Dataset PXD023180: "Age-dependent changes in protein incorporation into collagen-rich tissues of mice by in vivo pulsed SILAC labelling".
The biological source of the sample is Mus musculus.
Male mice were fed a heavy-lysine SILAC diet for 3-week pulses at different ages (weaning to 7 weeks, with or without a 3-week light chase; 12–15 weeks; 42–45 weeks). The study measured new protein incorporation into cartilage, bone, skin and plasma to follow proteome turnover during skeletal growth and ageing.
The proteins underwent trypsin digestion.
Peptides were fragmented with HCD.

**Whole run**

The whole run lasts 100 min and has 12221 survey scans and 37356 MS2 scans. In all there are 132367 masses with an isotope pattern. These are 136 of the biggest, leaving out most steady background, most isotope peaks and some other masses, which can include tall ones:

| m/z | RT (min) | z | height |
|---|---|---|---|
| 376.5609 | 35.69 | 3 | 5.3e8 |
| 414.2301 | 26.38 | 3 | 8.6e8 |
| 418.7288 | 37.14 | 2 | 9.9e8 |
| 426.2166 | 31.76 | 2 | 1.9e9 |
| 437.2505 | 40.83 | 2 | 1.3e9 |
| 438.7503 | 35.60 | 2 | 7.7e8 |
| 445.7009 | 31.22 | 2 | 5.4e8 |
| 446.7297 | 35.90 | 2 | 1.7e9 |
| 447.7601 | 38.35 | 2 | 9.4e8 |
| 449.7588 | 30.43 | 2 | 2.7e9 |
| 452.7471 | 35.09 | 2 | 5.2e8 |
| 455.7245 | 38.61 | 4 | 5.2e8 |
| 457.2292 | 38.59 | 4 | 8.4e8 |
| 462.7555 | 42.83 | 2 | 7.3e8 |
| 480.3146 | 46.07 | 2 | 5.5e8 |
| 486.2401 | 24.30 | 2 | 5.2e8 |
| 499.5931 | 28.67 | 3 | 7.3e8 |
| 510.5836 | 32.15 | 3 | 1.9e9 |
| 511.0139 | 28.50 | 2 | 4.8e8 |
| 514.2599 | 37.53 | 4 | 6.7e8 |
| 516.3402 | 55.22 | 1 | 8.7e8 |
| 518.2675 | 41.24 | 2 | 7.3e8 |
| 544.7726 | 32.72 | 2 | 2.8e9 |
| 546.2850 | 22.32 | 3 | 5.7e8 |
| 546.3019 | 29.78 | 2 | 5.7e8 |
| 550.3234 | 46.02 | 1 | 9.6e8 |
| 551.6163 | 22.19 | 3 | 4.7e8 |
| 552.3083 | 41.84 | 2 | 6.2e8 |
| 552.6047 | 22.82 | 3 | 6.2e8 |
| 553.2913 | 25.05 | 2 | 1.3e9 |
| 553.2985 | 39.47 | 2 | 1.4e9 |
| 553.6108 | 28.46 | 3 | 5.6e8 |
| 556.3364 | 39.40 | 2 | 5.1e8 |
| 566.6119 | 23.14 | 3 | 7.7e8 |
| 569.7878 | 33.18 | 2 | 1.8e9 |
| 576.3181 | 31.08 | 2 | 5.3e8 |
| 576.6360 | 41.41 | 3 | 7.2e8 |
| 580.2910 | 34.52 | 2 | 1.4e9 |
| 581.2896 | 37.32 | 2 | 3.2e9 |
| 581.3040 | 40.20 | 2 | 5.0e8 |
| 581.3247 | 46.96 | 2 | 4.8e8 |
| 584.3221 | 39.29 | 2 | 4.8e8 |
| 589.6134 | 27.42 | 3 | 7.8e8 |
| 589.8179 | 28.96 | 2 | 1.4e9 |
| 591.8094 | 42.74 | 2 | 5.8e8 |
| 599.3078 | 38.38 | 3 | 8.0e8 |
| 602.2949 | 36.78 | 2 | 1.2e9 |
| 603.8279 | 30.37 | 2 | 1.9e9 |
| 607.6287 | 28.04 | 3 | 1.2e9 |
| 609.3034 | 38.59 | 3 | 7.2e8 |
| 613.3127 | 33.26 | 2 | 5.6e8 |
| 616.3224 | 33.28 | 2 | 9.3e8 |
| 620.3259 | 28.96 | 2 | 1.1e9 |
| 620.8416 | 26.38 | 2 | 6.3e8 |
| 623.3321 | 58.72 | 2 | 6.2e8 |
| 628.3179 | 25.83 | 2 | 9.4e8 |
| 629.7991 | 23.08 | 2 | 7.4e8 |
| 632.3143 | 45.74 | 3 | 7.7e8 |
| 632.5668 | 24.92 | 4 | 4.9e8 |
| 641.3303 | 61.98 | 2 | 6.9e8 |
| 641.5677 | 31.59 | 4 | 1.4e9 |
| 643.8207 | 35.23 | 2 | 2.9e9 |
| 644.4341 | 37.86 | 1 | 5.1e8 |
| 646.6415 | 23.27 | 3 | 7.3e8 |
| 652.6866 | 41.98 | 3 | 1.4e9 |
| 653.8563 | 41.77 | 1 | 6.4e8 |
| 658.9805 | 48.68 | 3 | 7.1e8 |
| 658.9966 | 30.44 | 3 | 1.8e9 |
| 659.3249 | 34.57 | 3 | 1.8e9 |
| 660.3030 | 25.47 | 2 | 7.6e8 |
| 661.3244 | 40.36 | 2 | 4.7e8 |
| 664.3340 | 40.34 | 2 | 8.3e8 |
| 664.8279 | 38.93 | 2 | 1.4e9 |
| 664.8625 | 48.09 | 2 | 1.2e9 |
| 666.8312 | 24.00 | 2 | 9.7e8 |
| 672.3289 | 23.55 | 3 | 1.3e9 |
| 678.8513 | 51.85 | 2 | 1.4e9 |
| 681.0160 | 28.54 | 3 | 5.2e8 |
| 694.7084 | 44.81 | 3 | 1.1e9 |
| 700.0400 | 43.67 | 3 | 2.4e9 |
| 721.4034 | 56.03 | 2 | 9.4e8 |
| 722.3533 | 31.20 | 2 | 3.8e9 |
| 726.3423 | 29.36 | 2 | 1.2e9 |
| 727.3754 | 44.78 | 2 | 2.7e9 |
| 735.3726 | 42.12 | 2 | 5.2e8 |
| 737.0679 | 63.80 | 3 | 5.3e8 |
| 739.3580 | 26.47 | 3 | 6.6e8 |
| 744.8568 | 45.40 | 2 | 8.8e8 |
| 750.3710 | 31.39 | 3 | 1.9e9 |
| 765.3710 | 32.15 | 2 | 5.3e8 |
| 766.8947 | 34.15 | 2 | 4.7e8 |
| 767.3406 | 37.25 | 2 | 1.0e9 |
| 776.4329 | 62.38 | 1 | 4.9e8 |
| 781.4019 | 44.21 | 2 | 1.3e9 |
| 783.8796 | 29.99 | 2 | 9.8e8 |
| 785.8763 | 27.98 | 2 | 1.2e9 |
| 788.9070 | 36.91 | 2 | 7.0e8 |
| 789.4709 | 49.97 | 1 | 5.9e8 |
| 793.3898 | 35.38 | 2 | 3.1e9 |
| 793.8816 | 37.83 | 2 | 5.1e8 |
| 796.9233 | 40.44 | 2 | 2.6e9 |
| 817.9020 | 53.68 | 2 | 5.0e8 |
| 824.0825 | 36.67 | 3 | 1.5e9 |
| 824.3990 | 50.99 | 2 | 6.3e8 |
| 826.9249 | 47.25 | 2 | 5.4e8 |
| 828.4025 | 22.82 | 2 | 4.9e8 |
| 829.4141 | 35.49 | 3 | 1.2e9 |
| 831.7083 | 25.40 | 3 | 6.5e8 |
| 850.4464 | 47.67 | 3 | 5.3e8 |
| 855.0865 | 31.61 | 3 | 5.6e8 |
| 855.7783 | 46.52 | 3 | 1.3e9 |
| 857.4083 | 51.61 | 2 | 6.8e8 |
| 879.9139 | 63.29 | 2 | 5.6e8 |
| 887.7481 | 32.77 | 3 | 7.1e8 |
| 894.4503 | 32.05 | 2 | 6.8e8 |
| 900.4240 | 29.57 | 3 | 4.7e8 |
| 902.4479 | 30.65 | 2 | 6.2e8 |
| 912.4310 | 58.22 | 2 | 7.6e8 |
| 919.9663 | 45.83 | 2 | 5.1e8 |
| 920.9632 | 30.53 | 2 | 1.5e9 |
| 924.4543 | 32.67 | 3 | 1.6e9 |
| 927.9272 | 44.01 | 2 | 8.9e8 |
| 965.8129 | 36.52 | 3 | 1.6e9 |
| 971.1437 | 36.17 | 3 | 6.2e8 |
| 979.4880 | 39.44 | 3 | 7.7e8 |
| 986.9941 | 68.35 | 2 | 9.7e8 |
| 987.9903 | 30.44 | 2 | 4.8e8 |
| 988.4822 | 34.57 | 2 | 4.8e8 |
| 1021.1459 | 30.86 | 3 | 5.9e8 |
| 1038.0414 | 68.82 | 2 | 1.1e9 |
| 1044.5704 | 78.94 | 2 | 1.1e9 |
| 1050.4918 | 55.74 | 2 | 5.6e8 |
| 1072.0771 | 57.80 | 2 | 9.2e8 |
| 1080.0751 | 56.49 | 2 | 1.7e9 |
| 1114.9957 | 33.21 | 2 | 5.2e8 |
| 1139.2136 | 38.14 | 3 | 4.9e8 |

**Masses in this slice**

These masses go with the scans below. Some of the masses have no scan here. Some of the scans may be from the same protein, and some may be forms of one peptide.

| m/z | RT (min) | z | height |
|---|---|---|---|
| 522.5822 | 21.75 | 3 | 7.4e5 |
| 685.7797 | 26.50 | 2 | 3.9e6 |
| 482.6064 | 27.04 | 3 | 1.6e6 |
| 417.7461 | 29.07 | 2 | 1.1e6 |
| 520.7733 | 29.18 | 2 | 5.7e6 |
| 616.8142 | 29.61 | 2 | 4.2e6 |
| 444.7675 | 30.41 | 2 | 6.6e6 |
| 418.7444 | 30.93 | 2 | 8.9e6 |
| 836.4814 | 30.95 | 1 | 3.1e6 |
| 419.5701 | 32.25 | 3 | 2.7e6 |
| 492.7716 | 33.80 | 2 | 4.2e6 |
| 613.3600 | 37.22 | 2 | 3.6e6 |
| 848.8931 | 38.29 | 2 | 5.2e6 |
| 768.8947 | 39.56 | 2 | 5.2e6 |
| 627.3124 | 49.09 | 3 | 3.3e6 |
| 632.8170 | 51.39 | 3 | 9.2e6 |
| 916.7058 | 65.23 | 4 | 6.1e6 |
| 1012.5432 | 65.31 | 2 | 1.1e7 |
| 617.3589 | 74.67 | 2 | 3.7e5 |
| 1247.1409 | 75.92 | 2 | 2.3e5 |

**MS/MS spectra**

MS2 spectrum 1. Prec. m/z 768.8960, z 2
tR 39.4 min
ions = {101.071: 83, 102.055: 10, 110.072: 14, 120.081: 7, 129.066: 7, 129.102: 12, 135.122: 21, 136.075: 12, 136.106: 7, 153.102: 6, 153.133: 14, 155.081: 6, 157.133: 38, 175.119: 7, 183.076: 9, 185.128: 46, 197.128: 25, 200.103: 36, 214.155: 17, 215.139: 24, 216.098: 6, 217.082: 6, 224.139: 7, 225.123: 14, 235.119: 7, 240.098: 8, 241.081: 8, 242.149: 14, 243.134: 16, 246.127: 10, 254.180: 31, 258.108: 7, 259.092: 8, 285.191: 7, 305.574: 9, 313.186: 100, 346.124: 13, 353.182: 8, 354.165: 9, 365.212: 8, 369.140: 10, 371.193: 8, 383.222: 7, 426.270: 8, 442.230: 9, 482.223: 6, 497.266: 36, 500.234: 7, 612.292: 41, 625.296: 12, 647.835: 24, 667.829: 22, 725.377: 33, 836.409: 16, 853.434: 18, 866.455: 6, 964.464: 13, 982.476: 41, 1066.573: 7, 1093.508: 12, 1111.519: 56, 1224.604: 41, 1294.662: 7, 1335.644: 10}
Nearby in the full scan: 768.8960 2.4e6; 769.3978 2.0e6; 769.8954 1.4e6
Assignment: IAQLEEQLDNETK[Label:13C(6)]
P(correct): 99%
Competing matches: none close
From: Myosin-9 (Myh9, Q8VDD5)
What each peak is:
- y1, 153.133
- y2, 254.180
- y3, 383.222
- y4, 497.266
- y5, 612.292
- y6, 725.377
- y7, 853.434
- y8, 982.476
- y9, 1111.519
- y10, 1224.604
- b2, 185.128
- b3, 313.186
- b4, 426.270
- y1-18, 135.122
- y1-17, 136.106
- y3-18, 365.212
- y7-17, 836.409
- y8-18, 964.464
- y9-18, 1093.508
- y11-17, 1335.644
- y11-18^2, 667.829
- a2, 157.133
- a3, 285.191
- internal AQ, 200.103
- internal QL-28, 214.155
- internal LE-28, 215.139
- internal LE-18, 225.123
- internal EQ-18, 240.098
- internal EE-18, 241.081
- internal QL, 242.149
- internal LE, 243.134
- internal EQ, 258.108
- internal EE, 259.092
- internal QLE-18, 353.182
- internal QLE, 371.193
- internal AQLE, 442.230
- internal QLEE, 500.234
- immonium Q, 101.071
- immonium E, 102.055

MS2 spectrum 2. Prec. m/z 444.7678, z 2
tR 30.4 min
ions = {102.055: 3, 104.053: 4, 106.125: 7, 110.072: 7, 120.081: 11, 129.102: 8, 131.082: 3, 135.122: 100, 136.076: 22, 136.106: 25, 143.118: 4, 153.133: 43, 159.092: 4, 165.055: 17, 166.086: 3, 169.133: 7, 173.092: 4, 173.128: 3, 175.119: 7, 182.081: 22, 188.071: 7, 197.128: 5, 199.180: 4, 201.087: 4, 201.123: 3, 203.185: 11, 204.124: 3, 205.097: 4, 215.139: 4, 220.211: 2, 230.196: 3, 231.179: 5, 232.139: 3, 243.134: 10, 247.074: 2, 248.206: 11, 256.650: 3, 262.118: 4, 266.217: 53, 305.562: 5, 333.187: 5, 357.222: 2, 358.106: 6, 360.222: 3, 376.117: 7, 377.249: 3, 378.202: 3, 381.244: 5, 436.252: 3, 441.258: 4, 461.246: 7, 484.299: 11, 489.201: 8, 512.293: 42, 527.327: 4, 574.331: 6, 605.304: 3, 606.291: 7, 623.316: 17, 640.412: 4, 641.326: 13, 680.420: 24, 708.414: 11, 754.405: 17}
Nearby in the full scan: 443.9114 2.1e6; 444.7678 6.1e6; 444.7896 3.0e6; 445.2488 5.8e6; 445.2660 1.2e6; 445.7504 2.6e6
Assignment: K[Label:13C(6)]LEMDLK[Label:13C(6)]
P(correct): 99%
Competing matches: none close
From: Myosin-9 (Myh9, Q8VDD5)
What each peak is:
- y1, 153.133
- y2, 266.217
- y3, 381.244
- y5, 641.326
- y6, 754.405
- b2, 248.206
- b3, 377.249
- b5, 623.316
- y1-18, 135.122
- y1-17, 136.106
- b2-18, 230.196
- b2-17, 231.179
- b3-17, 360.222
- b5-18, 605.304
- b5-17, 606.291
- a2, 220.211
- p-17^2, 436.252
- internal EMD-18, 358.106
- internal EMD, 376.117
- internal LEMD, 489.201
- immonium E, 102.055
- immonium M, 104.053

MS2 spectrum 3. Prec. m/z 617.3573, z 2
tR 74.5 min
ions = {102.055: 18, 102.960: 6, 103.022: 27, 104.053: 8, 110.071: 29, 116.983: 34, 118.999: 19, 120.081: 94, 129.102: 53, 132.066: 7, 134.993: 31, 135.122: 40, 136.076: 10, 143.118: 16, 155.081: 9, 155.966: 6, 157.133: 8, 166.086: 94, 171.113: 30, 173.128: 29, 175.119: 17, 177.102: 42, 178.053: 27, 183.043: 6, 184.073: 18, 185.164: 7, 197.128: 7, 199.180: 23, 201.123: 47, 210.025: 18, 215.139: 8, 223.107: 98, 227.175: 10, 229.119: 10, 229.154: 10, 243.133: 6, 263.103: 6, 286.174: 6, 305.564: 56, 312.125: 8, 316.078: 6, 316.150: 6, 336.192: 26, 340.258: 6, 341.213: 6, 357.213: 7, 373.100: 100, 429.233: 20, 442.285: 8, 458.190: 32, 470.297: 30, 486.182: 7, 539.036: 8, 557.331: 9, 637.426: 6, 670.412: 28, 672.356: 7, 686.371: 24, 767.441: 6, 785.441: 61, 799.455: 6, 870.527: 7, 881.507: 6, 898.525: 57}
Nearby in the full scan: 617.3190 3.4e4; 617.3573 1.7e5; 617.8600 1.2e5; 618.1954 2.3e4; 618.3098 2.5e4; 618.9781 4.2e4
Assignment: DLKITDVIIGF
P(correct): 99%
Competing matches: none close
From: Myosin-9 (Myh9, Q8VDD5)
What each peak is:
- y1, 166.086
- y2, 223.107
- y3, 336.192
- b2, 229.119
- b3, 357.213
- b4, 470.297
- b5^2, 286.174
- b6, 686.371
- b7, 785.441
- b8, 898.525
- a2, 201.123
- a8, 870.527
- internal TDV, 316.150
- internal ITDV, 429.233
- immonium F, 120.081

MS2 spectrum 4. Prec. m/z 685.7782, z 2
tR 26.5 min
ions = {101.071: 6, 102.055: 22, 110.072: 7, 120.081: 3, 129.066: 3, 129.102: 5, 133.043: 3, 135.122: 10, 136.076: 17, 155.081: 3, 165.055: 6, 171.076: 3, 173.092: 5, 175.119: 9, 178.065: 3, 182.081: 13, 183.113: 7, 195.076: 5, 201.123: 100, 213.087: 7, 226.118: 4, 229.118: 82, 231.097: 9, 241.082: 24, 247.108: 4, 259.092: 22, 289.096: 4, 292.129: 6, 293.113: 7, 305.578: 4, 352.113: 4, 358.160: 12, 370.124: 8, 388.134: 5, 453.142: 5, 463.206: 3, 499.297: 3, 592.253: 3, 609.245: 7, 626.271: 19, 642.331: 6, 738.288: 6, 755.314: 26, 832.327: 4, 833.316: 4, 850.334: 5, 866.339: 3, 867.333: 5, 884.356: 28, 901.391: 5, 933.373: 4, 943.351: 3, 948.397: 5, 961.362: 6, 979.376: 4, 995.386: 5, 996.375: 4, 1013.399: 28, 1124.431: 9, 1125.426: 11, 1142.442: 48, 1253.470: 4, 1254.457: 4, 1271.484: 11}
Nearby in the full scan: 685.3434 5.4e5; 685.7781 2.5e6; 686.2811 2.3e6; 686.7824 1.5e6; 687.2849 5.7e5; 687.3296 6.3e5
Assignment: VEEEEERC[Carbamidomethyl]QY
P(correct): 99%
Competing matches: none close
From: Myosin-9 (Myh9, Q8VDD5)
What each peak is:
- y1, 182.081
- y4, 626.271
- y5, 755.314
- y6, 884.356
- y7, 1013.399
- y8, 1142.442
- y9, 1271.484
- b2, 229.118
- b3, 358.160
- b7, 901.391
- y2-18, 292.129
- y2-17, 293.113
- y3-17, 453.142
- y4-17, 609.245
- y5-17, 738.288
- y6-18, 866.339
- y6-17, 867.333
- y7-18, 995.386
- y7-17, 996.375
- y8-18, 1124.431
- y9-18, 1253.470
- y9-17, 1254.457
- a2, 201.123
- internal EE-28, 231.097
- internal EE-18, 241.082
- internal EE, 259.092
- internal C[Carbamidomethyl]Q, 289.096
- internal EEE-18, 370.124
- internal EEE, 388.134
- immonium Q, 101.071
- immonium E, 102.055
- immonium C(cam), 133.043
- immonium Y, 136.076
- y8-18 iso1, 1125.426

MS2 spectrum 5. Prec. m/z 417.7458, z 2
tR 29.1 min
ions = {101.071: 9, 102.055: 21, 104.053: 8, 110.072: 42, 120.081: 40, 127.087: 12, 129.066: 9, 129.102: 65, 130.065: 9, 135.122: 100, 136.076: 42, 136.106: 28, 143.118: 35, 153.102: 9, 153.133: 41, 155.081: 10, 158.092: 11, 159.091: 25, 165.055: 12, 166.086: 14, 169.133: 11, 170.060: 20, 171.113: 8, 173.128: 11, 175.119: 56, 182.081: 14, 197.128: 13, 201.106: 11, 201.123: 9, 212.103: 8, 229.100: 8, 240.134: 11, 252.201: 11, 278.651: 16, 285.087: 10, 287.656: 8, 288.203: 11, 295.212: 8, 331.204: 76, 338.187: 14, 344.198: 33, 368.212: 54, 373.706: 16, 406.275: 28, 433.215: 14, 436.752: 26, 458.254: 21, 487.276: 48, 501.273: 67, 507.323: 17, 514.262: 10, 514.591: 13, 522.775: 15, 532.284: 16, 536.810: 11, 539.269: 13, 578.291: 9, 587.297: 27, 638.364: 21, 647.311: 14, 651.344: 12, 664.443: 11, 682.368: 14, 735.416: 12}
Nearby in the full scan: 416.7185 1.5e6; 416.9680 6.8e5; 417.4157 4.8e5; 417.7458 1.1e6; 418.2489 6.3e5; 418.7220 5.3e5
Assignment: VPMTPGVK[Label:13C(6)]
P(correct): 99%
Competing matches: none close
From: Sarcoplasmic/endoplasmic reticulum calcium ATPase 2 (Atp2a2, O55143)
What each peak is:
- y1, 153.133
- y2, 252.201
- y4, 406.275
- y5, 507.323
- y6, 638.364
- y7, 735.416
- y7^2, 368.212
- b2, 197.128
- y1-18, 135.122
- y1-17, 136.106
- a2, 169.133
- immonium M, 104.053

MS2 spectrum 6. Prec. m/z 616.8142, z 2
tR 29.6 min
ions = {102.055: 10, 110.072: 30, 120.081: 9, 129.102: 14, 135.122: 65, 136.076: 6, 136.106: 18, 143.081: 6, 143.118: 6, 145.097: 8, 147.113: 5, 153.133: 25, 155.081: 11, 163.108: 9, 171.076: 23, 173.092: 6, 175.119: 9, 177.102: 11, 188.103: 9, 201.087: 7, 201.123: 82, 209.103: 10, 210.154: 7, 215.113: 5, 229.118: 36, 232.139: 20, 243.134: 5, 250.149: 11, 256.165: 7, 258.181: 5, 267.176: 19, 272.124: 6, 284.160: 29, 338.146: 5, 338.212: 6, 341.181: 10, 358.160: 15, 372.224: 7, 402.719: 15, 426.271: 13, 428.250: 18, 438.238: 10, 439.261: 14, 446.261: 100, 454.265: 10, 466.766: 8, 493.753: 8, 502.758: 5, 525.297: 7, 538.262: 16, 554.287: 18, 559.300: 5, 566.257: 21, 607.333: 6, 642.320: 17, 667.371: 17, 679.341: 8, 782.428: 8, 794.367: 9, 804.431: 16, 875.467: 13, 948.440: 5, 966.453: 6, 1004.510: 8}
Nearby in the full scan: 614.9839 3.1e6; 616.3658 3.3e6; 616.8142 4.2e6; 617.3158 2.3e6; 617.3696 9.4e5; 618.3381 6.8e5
Assignment: DLEAHIDTANK[Label:13C(6)]
P(correct): 99%
Competing matches: none close
From: Myosin-9 (Myh9, Q8VDD5)
What each peak is:
- y1, 153.133
- y2, 267.176
- y3, 338.212
- y4, 439.261
- y5, 554.287
- y6, 667.371
- y7, 804.431
- y7^2, 402.719
- y8, 875.467
- y8^2, 438.238
- y9, 1004.510
- y9^2, 502.758
- y10^2, 559.300
- b2, 229.118
- b3, 358.160
- b5, 566.257
- b6, 679.341
- b7, 794.367
- b9, 966.453
- y1-18, 135.122
- y1-17, 136.106
- y2-17, 250.149
- y9-18^2, 493.753
- b9-18, 948.440
- a2, 201.123
- a5, 538.262
- internal TA-28, 145.097
- internal TA-18, 155.081
- internal TA, 173.092
- internal EA, 201.087
- internal AH, 209.103
- internal LE, 243.134
- internal EAH, 338.146
- immonium E, 102.055
- immonium H, 110.072

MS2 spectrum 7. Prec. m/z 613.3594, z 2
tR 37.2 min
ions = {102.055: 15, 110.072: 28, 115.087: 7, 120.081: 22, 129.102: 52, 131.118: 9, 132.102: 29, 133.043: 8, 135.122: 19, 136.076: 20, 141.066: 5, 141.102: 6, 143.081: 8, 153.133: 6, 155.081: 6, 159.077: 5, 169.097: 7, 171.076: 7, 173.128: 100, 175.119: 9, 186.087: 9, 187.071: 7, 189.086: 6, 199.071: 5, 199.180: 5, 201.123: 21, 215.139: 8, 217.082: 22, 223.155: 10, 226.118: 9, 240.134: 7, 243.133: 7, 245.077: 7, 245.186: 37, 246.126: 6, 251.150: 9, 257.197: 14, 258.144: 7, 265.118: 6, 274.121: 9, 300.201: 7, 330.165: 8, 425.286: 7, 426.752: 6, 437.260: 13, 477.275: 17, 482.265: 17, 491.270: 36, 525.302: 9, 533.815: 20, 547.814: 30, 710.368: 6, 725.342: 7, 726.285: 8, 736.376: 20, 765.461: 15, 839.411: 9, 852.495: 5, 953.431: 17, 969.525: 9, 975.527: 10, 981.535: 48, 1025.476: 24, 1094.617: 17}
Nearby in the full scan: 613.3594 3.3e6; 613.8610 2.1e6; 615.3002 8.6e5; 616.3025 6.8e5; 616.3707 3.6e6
Assignment: KKPAGPSVSELI
P(correct): 99%
Competing matches: none close
From: Histone H1.1 (H1-1, P43275)
What each peak is:
- y1, 132.102
- y2, 245.186
- y10, 969.525
- b2, 257.197
- b4, 425.286
- b8, 765.461
- b9, 852.495
- b9^2, 426.752
- b10, 981.535
- b10^2, 491.270
- b11, 1094.617
- b11^2, 547.814
- b10-18^2, 482.265
- internal PAG, 226.118
- internal SEL, 330.165
- immonium E, 102.055

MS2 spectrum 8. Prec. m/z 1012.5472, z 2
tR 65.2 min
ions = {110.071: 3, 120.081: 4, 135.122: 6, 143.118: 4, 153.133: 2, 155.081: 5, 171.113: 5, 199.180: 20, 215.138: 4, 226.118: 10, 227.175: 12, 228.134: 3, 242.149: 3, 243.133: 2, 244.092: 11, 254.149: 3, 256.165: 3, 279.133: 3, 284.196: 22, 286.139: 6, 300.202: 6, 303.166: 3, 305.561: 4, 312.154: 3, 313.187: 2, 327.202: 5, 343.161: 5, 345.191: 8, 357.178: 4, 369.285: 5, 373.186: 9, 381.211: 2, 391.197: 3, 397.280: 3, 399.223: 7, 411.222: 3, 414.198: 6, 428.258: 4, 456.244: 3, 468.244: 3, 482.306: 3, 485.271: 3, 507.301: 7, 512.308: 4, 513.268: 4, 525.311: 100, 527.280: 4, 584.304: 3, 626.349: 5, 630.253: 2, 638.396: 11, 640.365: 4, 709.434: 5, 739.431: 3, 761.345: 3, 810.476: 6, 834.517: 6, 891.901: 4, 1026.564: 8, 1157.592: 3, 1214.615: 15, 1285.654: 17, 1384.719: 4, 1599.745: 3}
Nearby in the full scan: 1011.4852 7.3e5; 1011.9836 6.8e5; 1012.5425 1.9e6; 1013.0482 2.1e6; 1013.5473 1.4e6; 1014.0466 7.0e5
Assignment: IIGLDQVAGMSETALPGAFK[Label:13C(6)]
P(correct): 99%
Competing matches: none close
From: Myosin-9 (Myh9, Q8VDD5)
What each peak is:
- y1, 153.133
- y2, 300.202
- y4, 428.258
- y5, 525.311
- y6, 638.396
- y7, 709.434
- y10, 1026.564
- y11, 1157.592
- y13, 1285.654
- y14, 1384.719
- b2, 227.175
- b3, 284.196
- b4, 397.280
- b5, 512.308
- b6, 640.365
- b7, 739.431
- b8, 810.476
- b12, 1214.615
- y1-18, 135.122
- a2, 199.180
- a4, 369.285
- internal IG-28, 143.118
- internal PG, 155.081
- internal IG, 171.113
- internal PGA, 226.118
- internal QV, 228.134
- internal DQ, 244.092
- internal GLD, 286.139
- internal DQV, 343.161
- internal LDQ, 357.178
- internal PGAF, 373.186
- internal IGLD, 399.223
- internal GLDQ, 414.198
- internal LDQV, 456.244
- immonium F, 120.081

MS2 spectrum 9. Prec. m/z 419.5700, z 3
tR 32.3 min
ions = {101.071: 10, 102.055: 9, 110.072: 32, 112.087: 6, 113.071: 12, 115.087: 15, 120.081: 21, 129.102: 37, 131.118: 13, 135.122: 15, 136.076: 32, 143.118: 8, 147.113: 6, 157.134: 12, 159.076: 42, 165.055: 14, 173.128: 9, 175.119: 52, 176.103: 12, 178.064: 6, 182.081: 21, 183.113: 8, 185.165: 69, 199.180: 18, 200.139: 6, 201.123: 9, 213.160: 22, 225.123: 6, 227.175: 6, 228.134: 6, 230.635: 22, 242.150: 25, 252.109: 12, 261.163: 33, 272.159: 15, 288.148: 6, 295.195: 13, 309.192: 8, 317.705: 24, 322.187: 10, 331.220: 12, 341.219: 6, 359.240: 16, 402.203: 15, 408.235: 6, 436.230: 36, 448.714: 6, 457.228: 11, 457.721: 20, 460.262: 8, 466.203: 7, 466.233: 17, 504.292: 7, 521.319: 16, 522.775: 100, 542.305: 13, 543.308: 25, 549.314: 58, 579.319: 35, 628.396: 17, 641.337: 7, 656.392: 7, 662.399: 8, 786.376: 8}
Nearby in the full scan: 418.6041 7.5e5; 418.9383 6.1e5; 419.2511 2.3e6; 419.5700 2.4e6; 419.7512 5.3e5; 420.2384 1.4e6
Assignment: VLLQVEDERR
P(correct): 99%
Competing matches: none close
From: Myosin-9 (Myh9, Q8VDD5)
What each peak is:
- y1, 175.119
- y2, 331.220
- y3, 460.262
- y3^2, 230.635
- y4^2, 288.148
- y6^2, 402.203
- y7^2, 466.233
- y8^2, 522.775
- y9^2, 579.319
- b2, 213.160
- y6-17, 786.376
- y7-18^2, 457.228
- y7-17^2, 457.721
- a2, 185.165
- internal LQV, 341.219
- immonium Q, 101.071
- immonium E, 102.055
- immonium R-17, 112.087

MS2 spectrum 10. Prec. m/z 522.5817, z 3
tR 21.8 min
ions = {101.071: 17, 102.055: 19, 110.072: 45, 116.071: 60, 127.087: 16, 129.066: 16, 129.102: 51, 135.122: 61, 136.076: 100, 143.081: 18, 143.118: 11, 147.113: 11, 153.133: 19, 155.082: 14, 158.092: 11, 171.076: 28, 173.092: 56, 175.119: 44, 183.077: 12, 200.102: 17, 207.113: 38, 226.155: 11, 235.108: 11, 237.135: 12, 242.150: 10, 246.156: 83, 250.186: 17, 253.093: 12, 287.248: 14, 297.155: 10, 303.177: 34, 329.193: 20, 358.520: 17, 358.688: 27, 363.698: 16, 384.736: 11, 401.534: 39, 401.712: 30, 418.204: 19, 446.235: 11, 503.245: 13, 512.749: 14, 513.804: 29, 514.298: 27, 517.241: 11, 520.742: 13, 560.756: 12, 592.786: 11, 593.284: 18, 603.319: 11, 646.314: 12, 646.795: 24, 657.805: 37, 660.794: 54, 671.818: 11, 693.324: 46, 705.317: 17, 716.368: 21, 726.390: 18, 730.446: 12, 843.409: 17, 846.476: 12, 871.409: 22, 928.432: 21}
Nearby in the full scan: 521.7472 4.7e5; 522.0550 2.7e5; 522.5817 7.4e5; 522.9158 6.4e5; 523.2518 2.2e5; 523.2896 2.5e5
Assignment: YAEERDRAEAEAR
P(correct): 99%
Competing matches: none close
From: Myosin-9 (Myh9, Q8VDD5) (or a close relative)
What each peak is:
- y1, 175.119
- y2, 246.156
- y4, 446.235
- y6, 646.314
- y7^2, 401.712
- y10^3, 401.534
- b2, 235.108
- b9^2, 560.756
- b11^2, 660.794
- y1-17, 158.092
- y10-18^2, 592.786
- y10-17^2, 593.284
- y11-17^2, 657.805
- y12-17^2, 693.324
- a2, 207.113
- immonium E, 102.055
- immonium Y, 136.076

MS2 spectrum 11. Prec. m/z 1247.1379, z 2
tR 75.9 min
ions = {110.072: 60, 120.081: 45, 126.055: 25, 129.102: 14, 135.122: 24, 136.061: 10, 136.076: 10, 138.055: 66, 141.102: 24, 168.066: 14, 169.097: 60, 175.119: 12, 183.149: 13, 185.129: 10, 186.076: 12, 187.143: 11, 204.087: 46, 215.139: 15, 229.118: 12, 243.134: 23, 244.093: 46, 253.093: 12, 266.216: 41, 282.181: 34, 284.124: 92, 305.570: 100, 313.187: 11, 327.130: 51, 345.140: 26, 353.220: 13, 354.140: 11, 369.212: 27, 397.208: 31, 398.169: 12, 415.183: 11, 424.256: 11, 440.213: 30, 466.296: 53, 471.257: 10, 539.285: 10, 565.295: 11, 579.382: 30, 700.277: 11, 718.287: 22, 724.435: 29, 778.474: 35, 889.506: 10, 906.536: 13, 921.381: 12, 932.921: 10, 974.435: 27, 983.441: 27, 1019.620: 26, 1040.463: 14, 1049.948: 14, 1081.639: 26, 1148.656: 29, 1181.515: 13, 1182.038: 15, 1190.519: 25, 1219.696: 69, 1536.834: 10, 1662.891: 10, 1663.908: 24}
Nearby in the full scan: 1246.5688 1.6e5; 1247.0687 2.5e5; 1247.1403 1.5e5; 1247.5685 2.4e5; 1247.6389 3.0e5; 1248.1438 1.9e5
Assignment: LEGDSTDLSDQIAELQAQIAELK[Label:13C(6)]
P(correct): 99%
Competing matches: none close
From: Myosin-9 (Myh9, Q8VDD5)
What each peak is:
- y2, 266.216
- y4, 466.296
- y5, 579.382
- y7, 778.474
- y8, 906.536
- y9, 1019.620
- y10, 1148.656
- y11, 1219.696
- y15, 1662.891
- b2, 243.134
- b4, 415.183
- b7, 718.287
- y1-18, 135.122
- y8-17, 889.506
- b7-18, 700.277
- a2, 215.139
- internal QIA, 313.187

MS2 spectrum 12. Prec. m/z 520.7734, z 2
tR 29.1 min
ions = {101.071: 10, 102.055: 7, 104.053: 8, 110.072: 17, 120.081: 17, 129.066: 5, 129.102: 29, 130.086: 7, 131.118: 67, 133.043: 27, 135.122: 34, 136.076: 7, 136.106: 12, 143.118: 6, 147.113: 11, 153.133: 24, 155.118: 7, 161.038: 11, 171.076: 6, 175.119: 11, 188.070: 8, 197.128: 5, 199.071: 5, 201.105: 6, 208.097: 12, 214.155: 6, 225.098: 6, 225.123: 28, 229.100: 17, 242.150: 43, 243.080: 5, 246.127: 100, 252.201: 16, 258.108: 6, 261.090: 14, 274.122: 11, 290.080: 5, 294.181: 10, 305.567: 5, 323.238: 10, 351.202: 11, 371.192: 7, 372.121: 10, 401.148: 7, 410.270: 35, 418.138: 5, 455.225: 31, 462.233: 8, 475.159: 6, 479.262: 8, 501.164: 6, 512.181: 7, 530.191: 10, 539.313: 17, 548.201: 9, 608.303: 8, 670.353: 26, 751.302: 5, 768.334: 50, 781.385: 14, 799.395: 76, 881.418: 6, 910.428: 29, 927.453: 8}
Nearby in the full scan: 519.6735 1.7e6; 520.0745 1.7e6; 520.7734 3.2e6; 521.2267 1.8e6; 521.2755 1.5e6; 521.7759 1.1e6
Assignment: LQEMESAVK[Label:13C(6)]
P(correct): 99%
Competing matches: none close
From: Myosin-9 (Myh9, Q8VDD5)
What each peak is:
- y1, 153.133
- y2, 252.201
- y3, 323.238
- y4, 410.270
- y5, 539.313
- y6, 670.353
- y7, 799.395
- y8, 927.453
- b2, 242.150
- b3, 371.192
- y1-18, 135.122
- y1-17, 136.106
- y4-17^2, 197.128
- y7-18, 781.385
- y8-17, 910.428
- y8-18^2, 455.225
- b2-17, 225.123
- a2, 214.155
- immonium Q, 101.071
- immonium E, 102.055
- immonium M, 104.053

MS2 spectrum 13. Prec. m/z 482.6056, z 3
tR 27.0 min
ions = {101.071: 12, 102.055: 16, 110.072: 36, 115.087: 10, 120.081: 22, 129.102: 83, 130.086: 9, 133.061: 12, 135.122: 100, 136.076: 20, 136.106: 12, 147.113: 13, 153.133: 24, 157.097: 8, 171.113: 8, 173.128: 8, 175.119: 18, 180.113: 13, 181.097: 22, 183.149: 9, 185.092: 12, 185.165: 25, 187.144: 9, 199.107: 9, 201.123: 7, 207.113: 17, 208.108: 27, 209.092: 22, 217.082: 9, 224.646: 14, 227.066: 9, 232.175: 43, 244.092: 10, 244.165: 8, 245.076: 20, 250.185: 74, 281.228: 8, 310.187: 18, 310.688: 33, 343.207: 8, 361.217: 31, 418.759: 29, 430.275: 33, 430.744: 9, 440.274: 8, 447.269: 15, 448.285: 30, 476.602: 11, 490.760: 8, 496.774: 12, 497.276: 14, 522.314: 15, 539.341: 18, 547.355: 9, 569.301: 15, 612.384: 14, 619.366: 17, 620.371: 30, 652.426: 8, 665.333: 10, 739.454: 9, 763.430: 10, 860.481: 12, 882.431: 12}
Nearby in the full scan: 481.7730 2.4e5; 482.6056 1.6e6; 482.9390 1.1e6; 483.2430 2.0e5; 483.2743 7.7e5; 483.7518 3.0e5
Assignment: QPPK[Label:13C(6)]EPSEVPTPK[Label:13C(6)]
P(correct): 99%
Competing matches: none close
From: High mobility group protein HMG-I/HMG-Y (Q3TVP0)
What each peak is:
- y1, 153.133
- y2, 250.185
- y4, 448.285
- y4^2, 224.646
- y5, 547.355
- y7, 763.430
- y8, 860.481
- y8^2, 430.744
- y1-18, 135.122
- y1-17, 136.106
- y2-18, 232.175
- y4-18, 430.275
- b2-18, 208.108
- b2-17, 209.092
- b5-17, 569.301
- b8-17, 882.431
- b9-18^2, 490.760
- a1, 101.071
- p-18^3, 476.602
- internal PK[Label:13C(6)]E-18, 343.207
- internal PK[Label:13C(6)]E, 361.217
- immonium E, 102.055

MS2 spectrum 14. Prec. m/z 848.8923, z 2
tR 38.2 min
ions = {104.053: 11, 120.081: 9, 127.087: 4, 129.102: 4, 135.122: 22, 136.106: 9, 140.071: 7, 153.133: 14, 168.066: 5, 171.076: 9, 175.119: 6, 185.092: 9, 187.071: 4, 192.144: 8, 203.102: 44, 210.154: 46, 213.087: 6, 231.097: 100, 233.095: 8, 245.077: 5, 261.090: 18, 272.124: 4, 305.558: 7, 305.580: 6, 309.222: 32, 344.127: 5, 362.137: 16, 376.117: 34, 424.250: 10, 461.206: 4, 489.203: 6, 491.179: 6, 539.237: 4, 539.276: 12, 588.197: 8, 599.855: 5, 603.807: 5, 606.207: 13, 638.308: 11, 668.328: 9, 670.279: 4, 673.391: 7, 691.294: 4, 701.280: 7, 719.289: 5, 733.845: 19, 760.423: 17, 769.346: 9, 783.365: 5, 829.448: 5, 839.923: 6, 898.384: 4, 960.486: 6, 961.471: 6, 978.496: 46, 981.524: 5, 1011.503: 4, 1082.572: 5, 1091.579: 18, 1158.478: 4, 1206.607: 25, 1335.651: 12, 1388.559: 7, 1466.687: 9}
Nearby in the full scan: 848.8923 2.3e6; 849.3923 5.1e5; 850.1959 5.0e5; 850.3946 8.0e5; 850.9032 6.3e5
Assignment: TEMEDLMSSK[Label:13C(6)]DDVGK[Label:13C(6)]
P(correct): 99%
Competing matches: none close
From: Myosin-9 (Myh9, Q8VDD5)
What each peak is:
- y1, 153.133
- y2, 210.154
- y3, 309.222
- y4, 424.250
- y5, 539.276
- y6, 673.391
- y7, 760.423
- y9, 978.496
- y10, 1091.579
- y11, 1206.607
- y11^2, 603.807
- y12, 1335.651
- y12^2, 668.328
- y13, 1466.687
- y13^2, 733.845
- b2, 231.097
- b3, 362.137
- b4, 491.179
- b5, 606.207
- b6, 719.289
- b12, 1388.559
- y1-18, 135.122
- y1-17, 136.106
- y2-18, 192.144
- y8-18, 829.448
- y9-18, 960.486
- y9-17, 961.471
- b2-18, 213.087
- b3-18, 344.127
- b5-18, 588.197
- b6-18, 701.280
- a2, 203.102
- a6, 691.294
- internal EM-28, 233.095
- internal ED, 245.077
- internal EM, 261.090
- internal DVG, 272.124
- internal MED, 376.117
- internal MEDL, 489.203
- immonium M, 104.053

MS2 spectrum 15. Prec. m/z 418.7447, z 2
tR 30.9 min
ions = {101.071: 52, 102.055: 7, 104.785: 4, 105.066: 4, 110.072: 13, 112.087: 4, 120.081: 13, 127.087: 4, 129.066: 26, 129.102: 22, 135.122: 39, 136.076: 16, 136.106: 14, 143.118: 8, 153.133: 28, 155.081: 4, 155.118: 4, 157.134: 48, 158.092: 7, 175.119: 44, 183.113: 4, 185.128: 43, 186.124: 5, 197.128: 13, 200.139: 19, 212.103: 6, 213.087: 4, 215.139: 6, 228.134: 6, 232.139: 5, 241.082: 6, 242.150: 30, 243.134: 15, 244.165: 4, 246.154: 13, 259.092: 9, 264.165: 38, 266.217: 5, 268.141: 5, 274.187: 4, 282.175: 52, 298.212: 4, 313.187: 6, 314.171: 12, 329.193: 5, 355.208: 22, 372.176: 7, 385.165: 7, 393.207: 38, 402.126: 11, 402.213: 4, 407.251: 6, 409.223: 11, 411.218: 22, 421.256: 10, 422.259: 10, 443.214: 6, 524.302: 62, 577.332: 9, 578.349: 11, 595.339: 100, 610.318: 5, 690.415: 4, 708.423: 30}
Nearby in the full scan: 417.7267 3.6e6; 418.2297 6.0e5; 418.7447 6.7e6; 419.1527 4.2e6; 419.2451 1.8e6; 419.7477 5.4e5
Assignment: GALALEEK[Label:13C(6)]
P(correct): 99%
Competing matches: none close
From: Myosin-9 (Myh9, Q8VDD5)
What each peak is:
- y1, 153.133
- y2, 282.175
- y3, 411.218
- y4, 524.302
- y5, 595.339
- y6, 708.423
- b2, 129.066
- b3, 242.150
- b4, 313.187
- y1-18, 135.122
- y1-17, 136.106
- y2-18, 264.165
- y3-18, 393.207
- y5-18, 577.332
- y6-18, 690.415
- a2, 101.071
- internal AL-28, 157.134
- internal AL, 185.128
- internal LE-28, 215.139
- internal EE-18, 241.082
- internal LE, 243.134
- internal EE, 259.092
- internal LAL, 298.212
- internal ALE, 314.171
- internal LEE, 372.176
- internal ALEE, 443.214
- immonium E, 102.055

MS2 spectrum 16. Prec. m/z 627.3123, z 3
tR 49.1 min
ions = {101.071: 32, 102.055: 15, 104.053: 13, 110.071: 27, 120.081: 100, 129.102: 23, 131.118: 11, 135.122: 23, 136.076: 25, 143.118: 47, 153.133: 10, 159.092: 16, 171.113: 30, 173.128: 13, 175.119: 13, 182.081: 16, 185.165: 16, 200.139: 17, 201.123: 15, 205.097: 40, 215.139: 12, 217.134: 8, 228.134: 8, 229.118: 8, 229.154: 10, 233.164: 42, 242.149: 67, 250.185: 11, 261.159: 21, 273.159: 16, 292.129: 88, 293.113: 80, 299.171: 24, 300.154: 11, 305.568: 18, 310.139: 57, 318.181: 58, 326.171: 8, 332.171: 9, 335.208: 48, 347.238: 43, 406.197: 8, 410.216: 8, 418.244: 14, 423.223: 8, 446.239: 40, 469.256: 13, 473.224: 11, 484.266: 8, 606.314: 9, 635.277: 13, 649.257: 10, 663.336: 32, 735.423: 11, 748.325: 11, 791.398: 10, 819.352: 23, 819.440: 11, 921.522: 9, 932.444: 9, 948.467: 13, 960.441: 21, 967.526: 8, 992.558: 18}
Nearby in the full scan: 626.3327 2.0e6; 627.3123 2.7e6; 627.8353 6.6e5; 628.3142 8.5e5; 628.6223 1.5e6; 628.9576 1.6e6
Assignment: FDRDDVALEGVGHFFR
P(correct): 90%
Competing matches: none close
From: Ferritin light chain 1 (Ftl1, P29391)
What each peak is:
- y1, 175.119
- y3, 469.256
- y4, 606.314
- y5, 663.336
- y5^2, 332.171
- y7^2, 410.216
- y8, 948.467
- b5, 649.257
- b6, 748.325
- b8, 932.444
- immonium E, 102.055
- immonium H, 110.071
- immonium F, 120.081

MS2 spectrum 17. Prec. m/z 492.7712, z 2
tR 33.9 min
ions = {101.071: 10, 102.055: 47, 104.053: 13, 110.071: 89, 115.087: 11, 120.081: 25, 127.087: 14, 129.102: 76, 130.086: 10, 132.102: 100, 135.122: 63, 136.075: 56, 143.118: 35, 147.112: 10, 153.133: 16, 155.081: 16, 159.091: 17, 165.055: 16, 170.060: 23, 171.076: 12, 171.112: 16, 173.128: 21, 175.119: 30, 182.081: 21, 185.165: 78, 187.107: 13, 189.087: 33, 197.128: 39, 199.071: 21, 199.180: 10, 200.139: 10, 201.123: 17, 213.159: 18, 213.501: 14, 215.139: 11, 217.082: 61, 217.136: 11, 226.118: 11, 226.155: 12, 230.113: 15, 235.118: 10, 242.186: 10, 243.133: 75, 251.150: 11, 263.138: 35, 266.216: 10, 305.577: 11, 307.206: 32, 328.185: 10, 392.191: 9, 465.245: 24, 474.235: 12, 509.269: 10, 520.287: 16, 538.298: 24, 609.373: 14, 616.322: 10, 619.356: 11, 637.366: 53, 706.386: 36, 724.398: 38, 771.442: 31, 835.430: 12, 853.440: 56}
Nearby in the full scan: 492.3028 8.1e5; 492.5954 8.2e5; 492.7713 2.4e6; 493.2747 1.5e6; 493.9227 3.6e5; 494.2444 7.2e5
Assignment: KPAGPSVSEL
P(correct): 99%
Competing matches: none close
From: Histone H1.1 (H1-1, P43275)
What each peak is:
- y1, 132.102
- b2, 226.155
- b6, 538.298
- b7, 637.366
- b8, 724.398
- b9, 853.440
- y2-18, 243.133
- b6-18, 520.287
- b7-18, 619.356
- b8-18, 706.386
- b9-18, 835.430
- a7, 609.373
- internal PAG, 226.118
- internal PAGPSV, 509.269
- immonium E, 102.055

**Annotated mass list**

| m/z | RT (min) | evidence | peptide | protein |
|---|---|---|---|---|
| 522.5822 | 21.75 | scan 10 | YAEERDRAEAEAR | Myh9 (or a close relative) |
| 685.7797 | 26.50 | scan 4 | VEEEEERC[Carbamidomethyl]QY | Myh9 |
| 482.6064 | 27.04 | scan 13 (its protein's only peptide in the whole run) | QPPK[Label:13C(6)]EPSEVPTPK[Label:13C(6)] | High mobility group protein HMG-I/HMG-Y (Q3TVP0) (rests on one peptide) |
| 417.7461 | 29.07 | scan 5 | VPMTPGVK[Label:13C(6)] | Atp2a2 |
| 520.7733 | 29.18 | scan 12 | LQEMESAVK[Label:13C(6)] | Myh9 |
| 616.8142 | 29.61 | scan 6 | DLEAHIDTANK[Label:13C(6)] | Myh9 |
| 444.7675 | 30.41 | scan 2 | K[Label:13C(6)]LEMDLK[Label:13C(6)] | Myh9 |
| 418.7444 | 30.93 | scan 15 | GALALEEK[Label:13C(6)] | Myh9 |
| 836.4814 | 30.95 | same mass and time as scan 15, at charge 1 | GALALEEK[Label:13C(6)] | Myh9 |
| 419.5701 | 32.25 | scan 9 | VLLQVEDERR | Myh9 |
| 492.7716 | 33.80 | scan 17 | KPAGPSVSEL | H1-1 |
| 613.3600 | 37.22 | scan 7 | KKPAGPSVSELI | H1-1 |
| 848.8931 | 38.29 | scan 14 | TEMEDLMSSK[Label:13C(6)]DDVGK[Label:13C(6)] | Myh9 |
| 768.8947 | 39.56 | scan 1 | IAQLEEQLDNETK[Label:13C(6)] | Myh9 |
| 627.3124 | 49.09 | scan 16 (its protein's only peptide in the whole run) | FDRDDVALEGVGHFFR | Ftl1 (rests on one peptide) |
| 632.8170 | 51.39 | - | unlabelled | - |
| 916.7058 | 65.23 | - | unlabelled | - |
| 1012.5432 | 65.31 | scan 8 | IIGLDQVAGMSETALPGAFK[Label:13C(6)] | Myh9 |
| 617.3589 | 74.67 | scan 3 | DLKITDVIIGF | Myh9 |
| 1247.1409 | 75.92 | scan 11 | LEGDSTDLSDQIAELQAQIAELK[Label:13C(6)] | Myh9 |

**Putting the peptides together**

- Scans 1, 2, 3, 4, 6, 8, 9, 10, 11, 12, 14 and 15: 12 peptides of Myosin-9 (Myh9, Q8VDD5). These scans cover residues 618-637, 776-786, 924-933, 1053-1075, 1460-1472, 1504-1518, 1614-1631, 1717-1724, 1794-1802, 1816-1828 and 1847-1856 of its 1960 residues. 1 of the peptides could also come from a close relative.
- Scans 7 and 17: 2 peptides of Histone H1.1 (H1-1, P43275). These scans cover residues 35-46 of its 213 residues.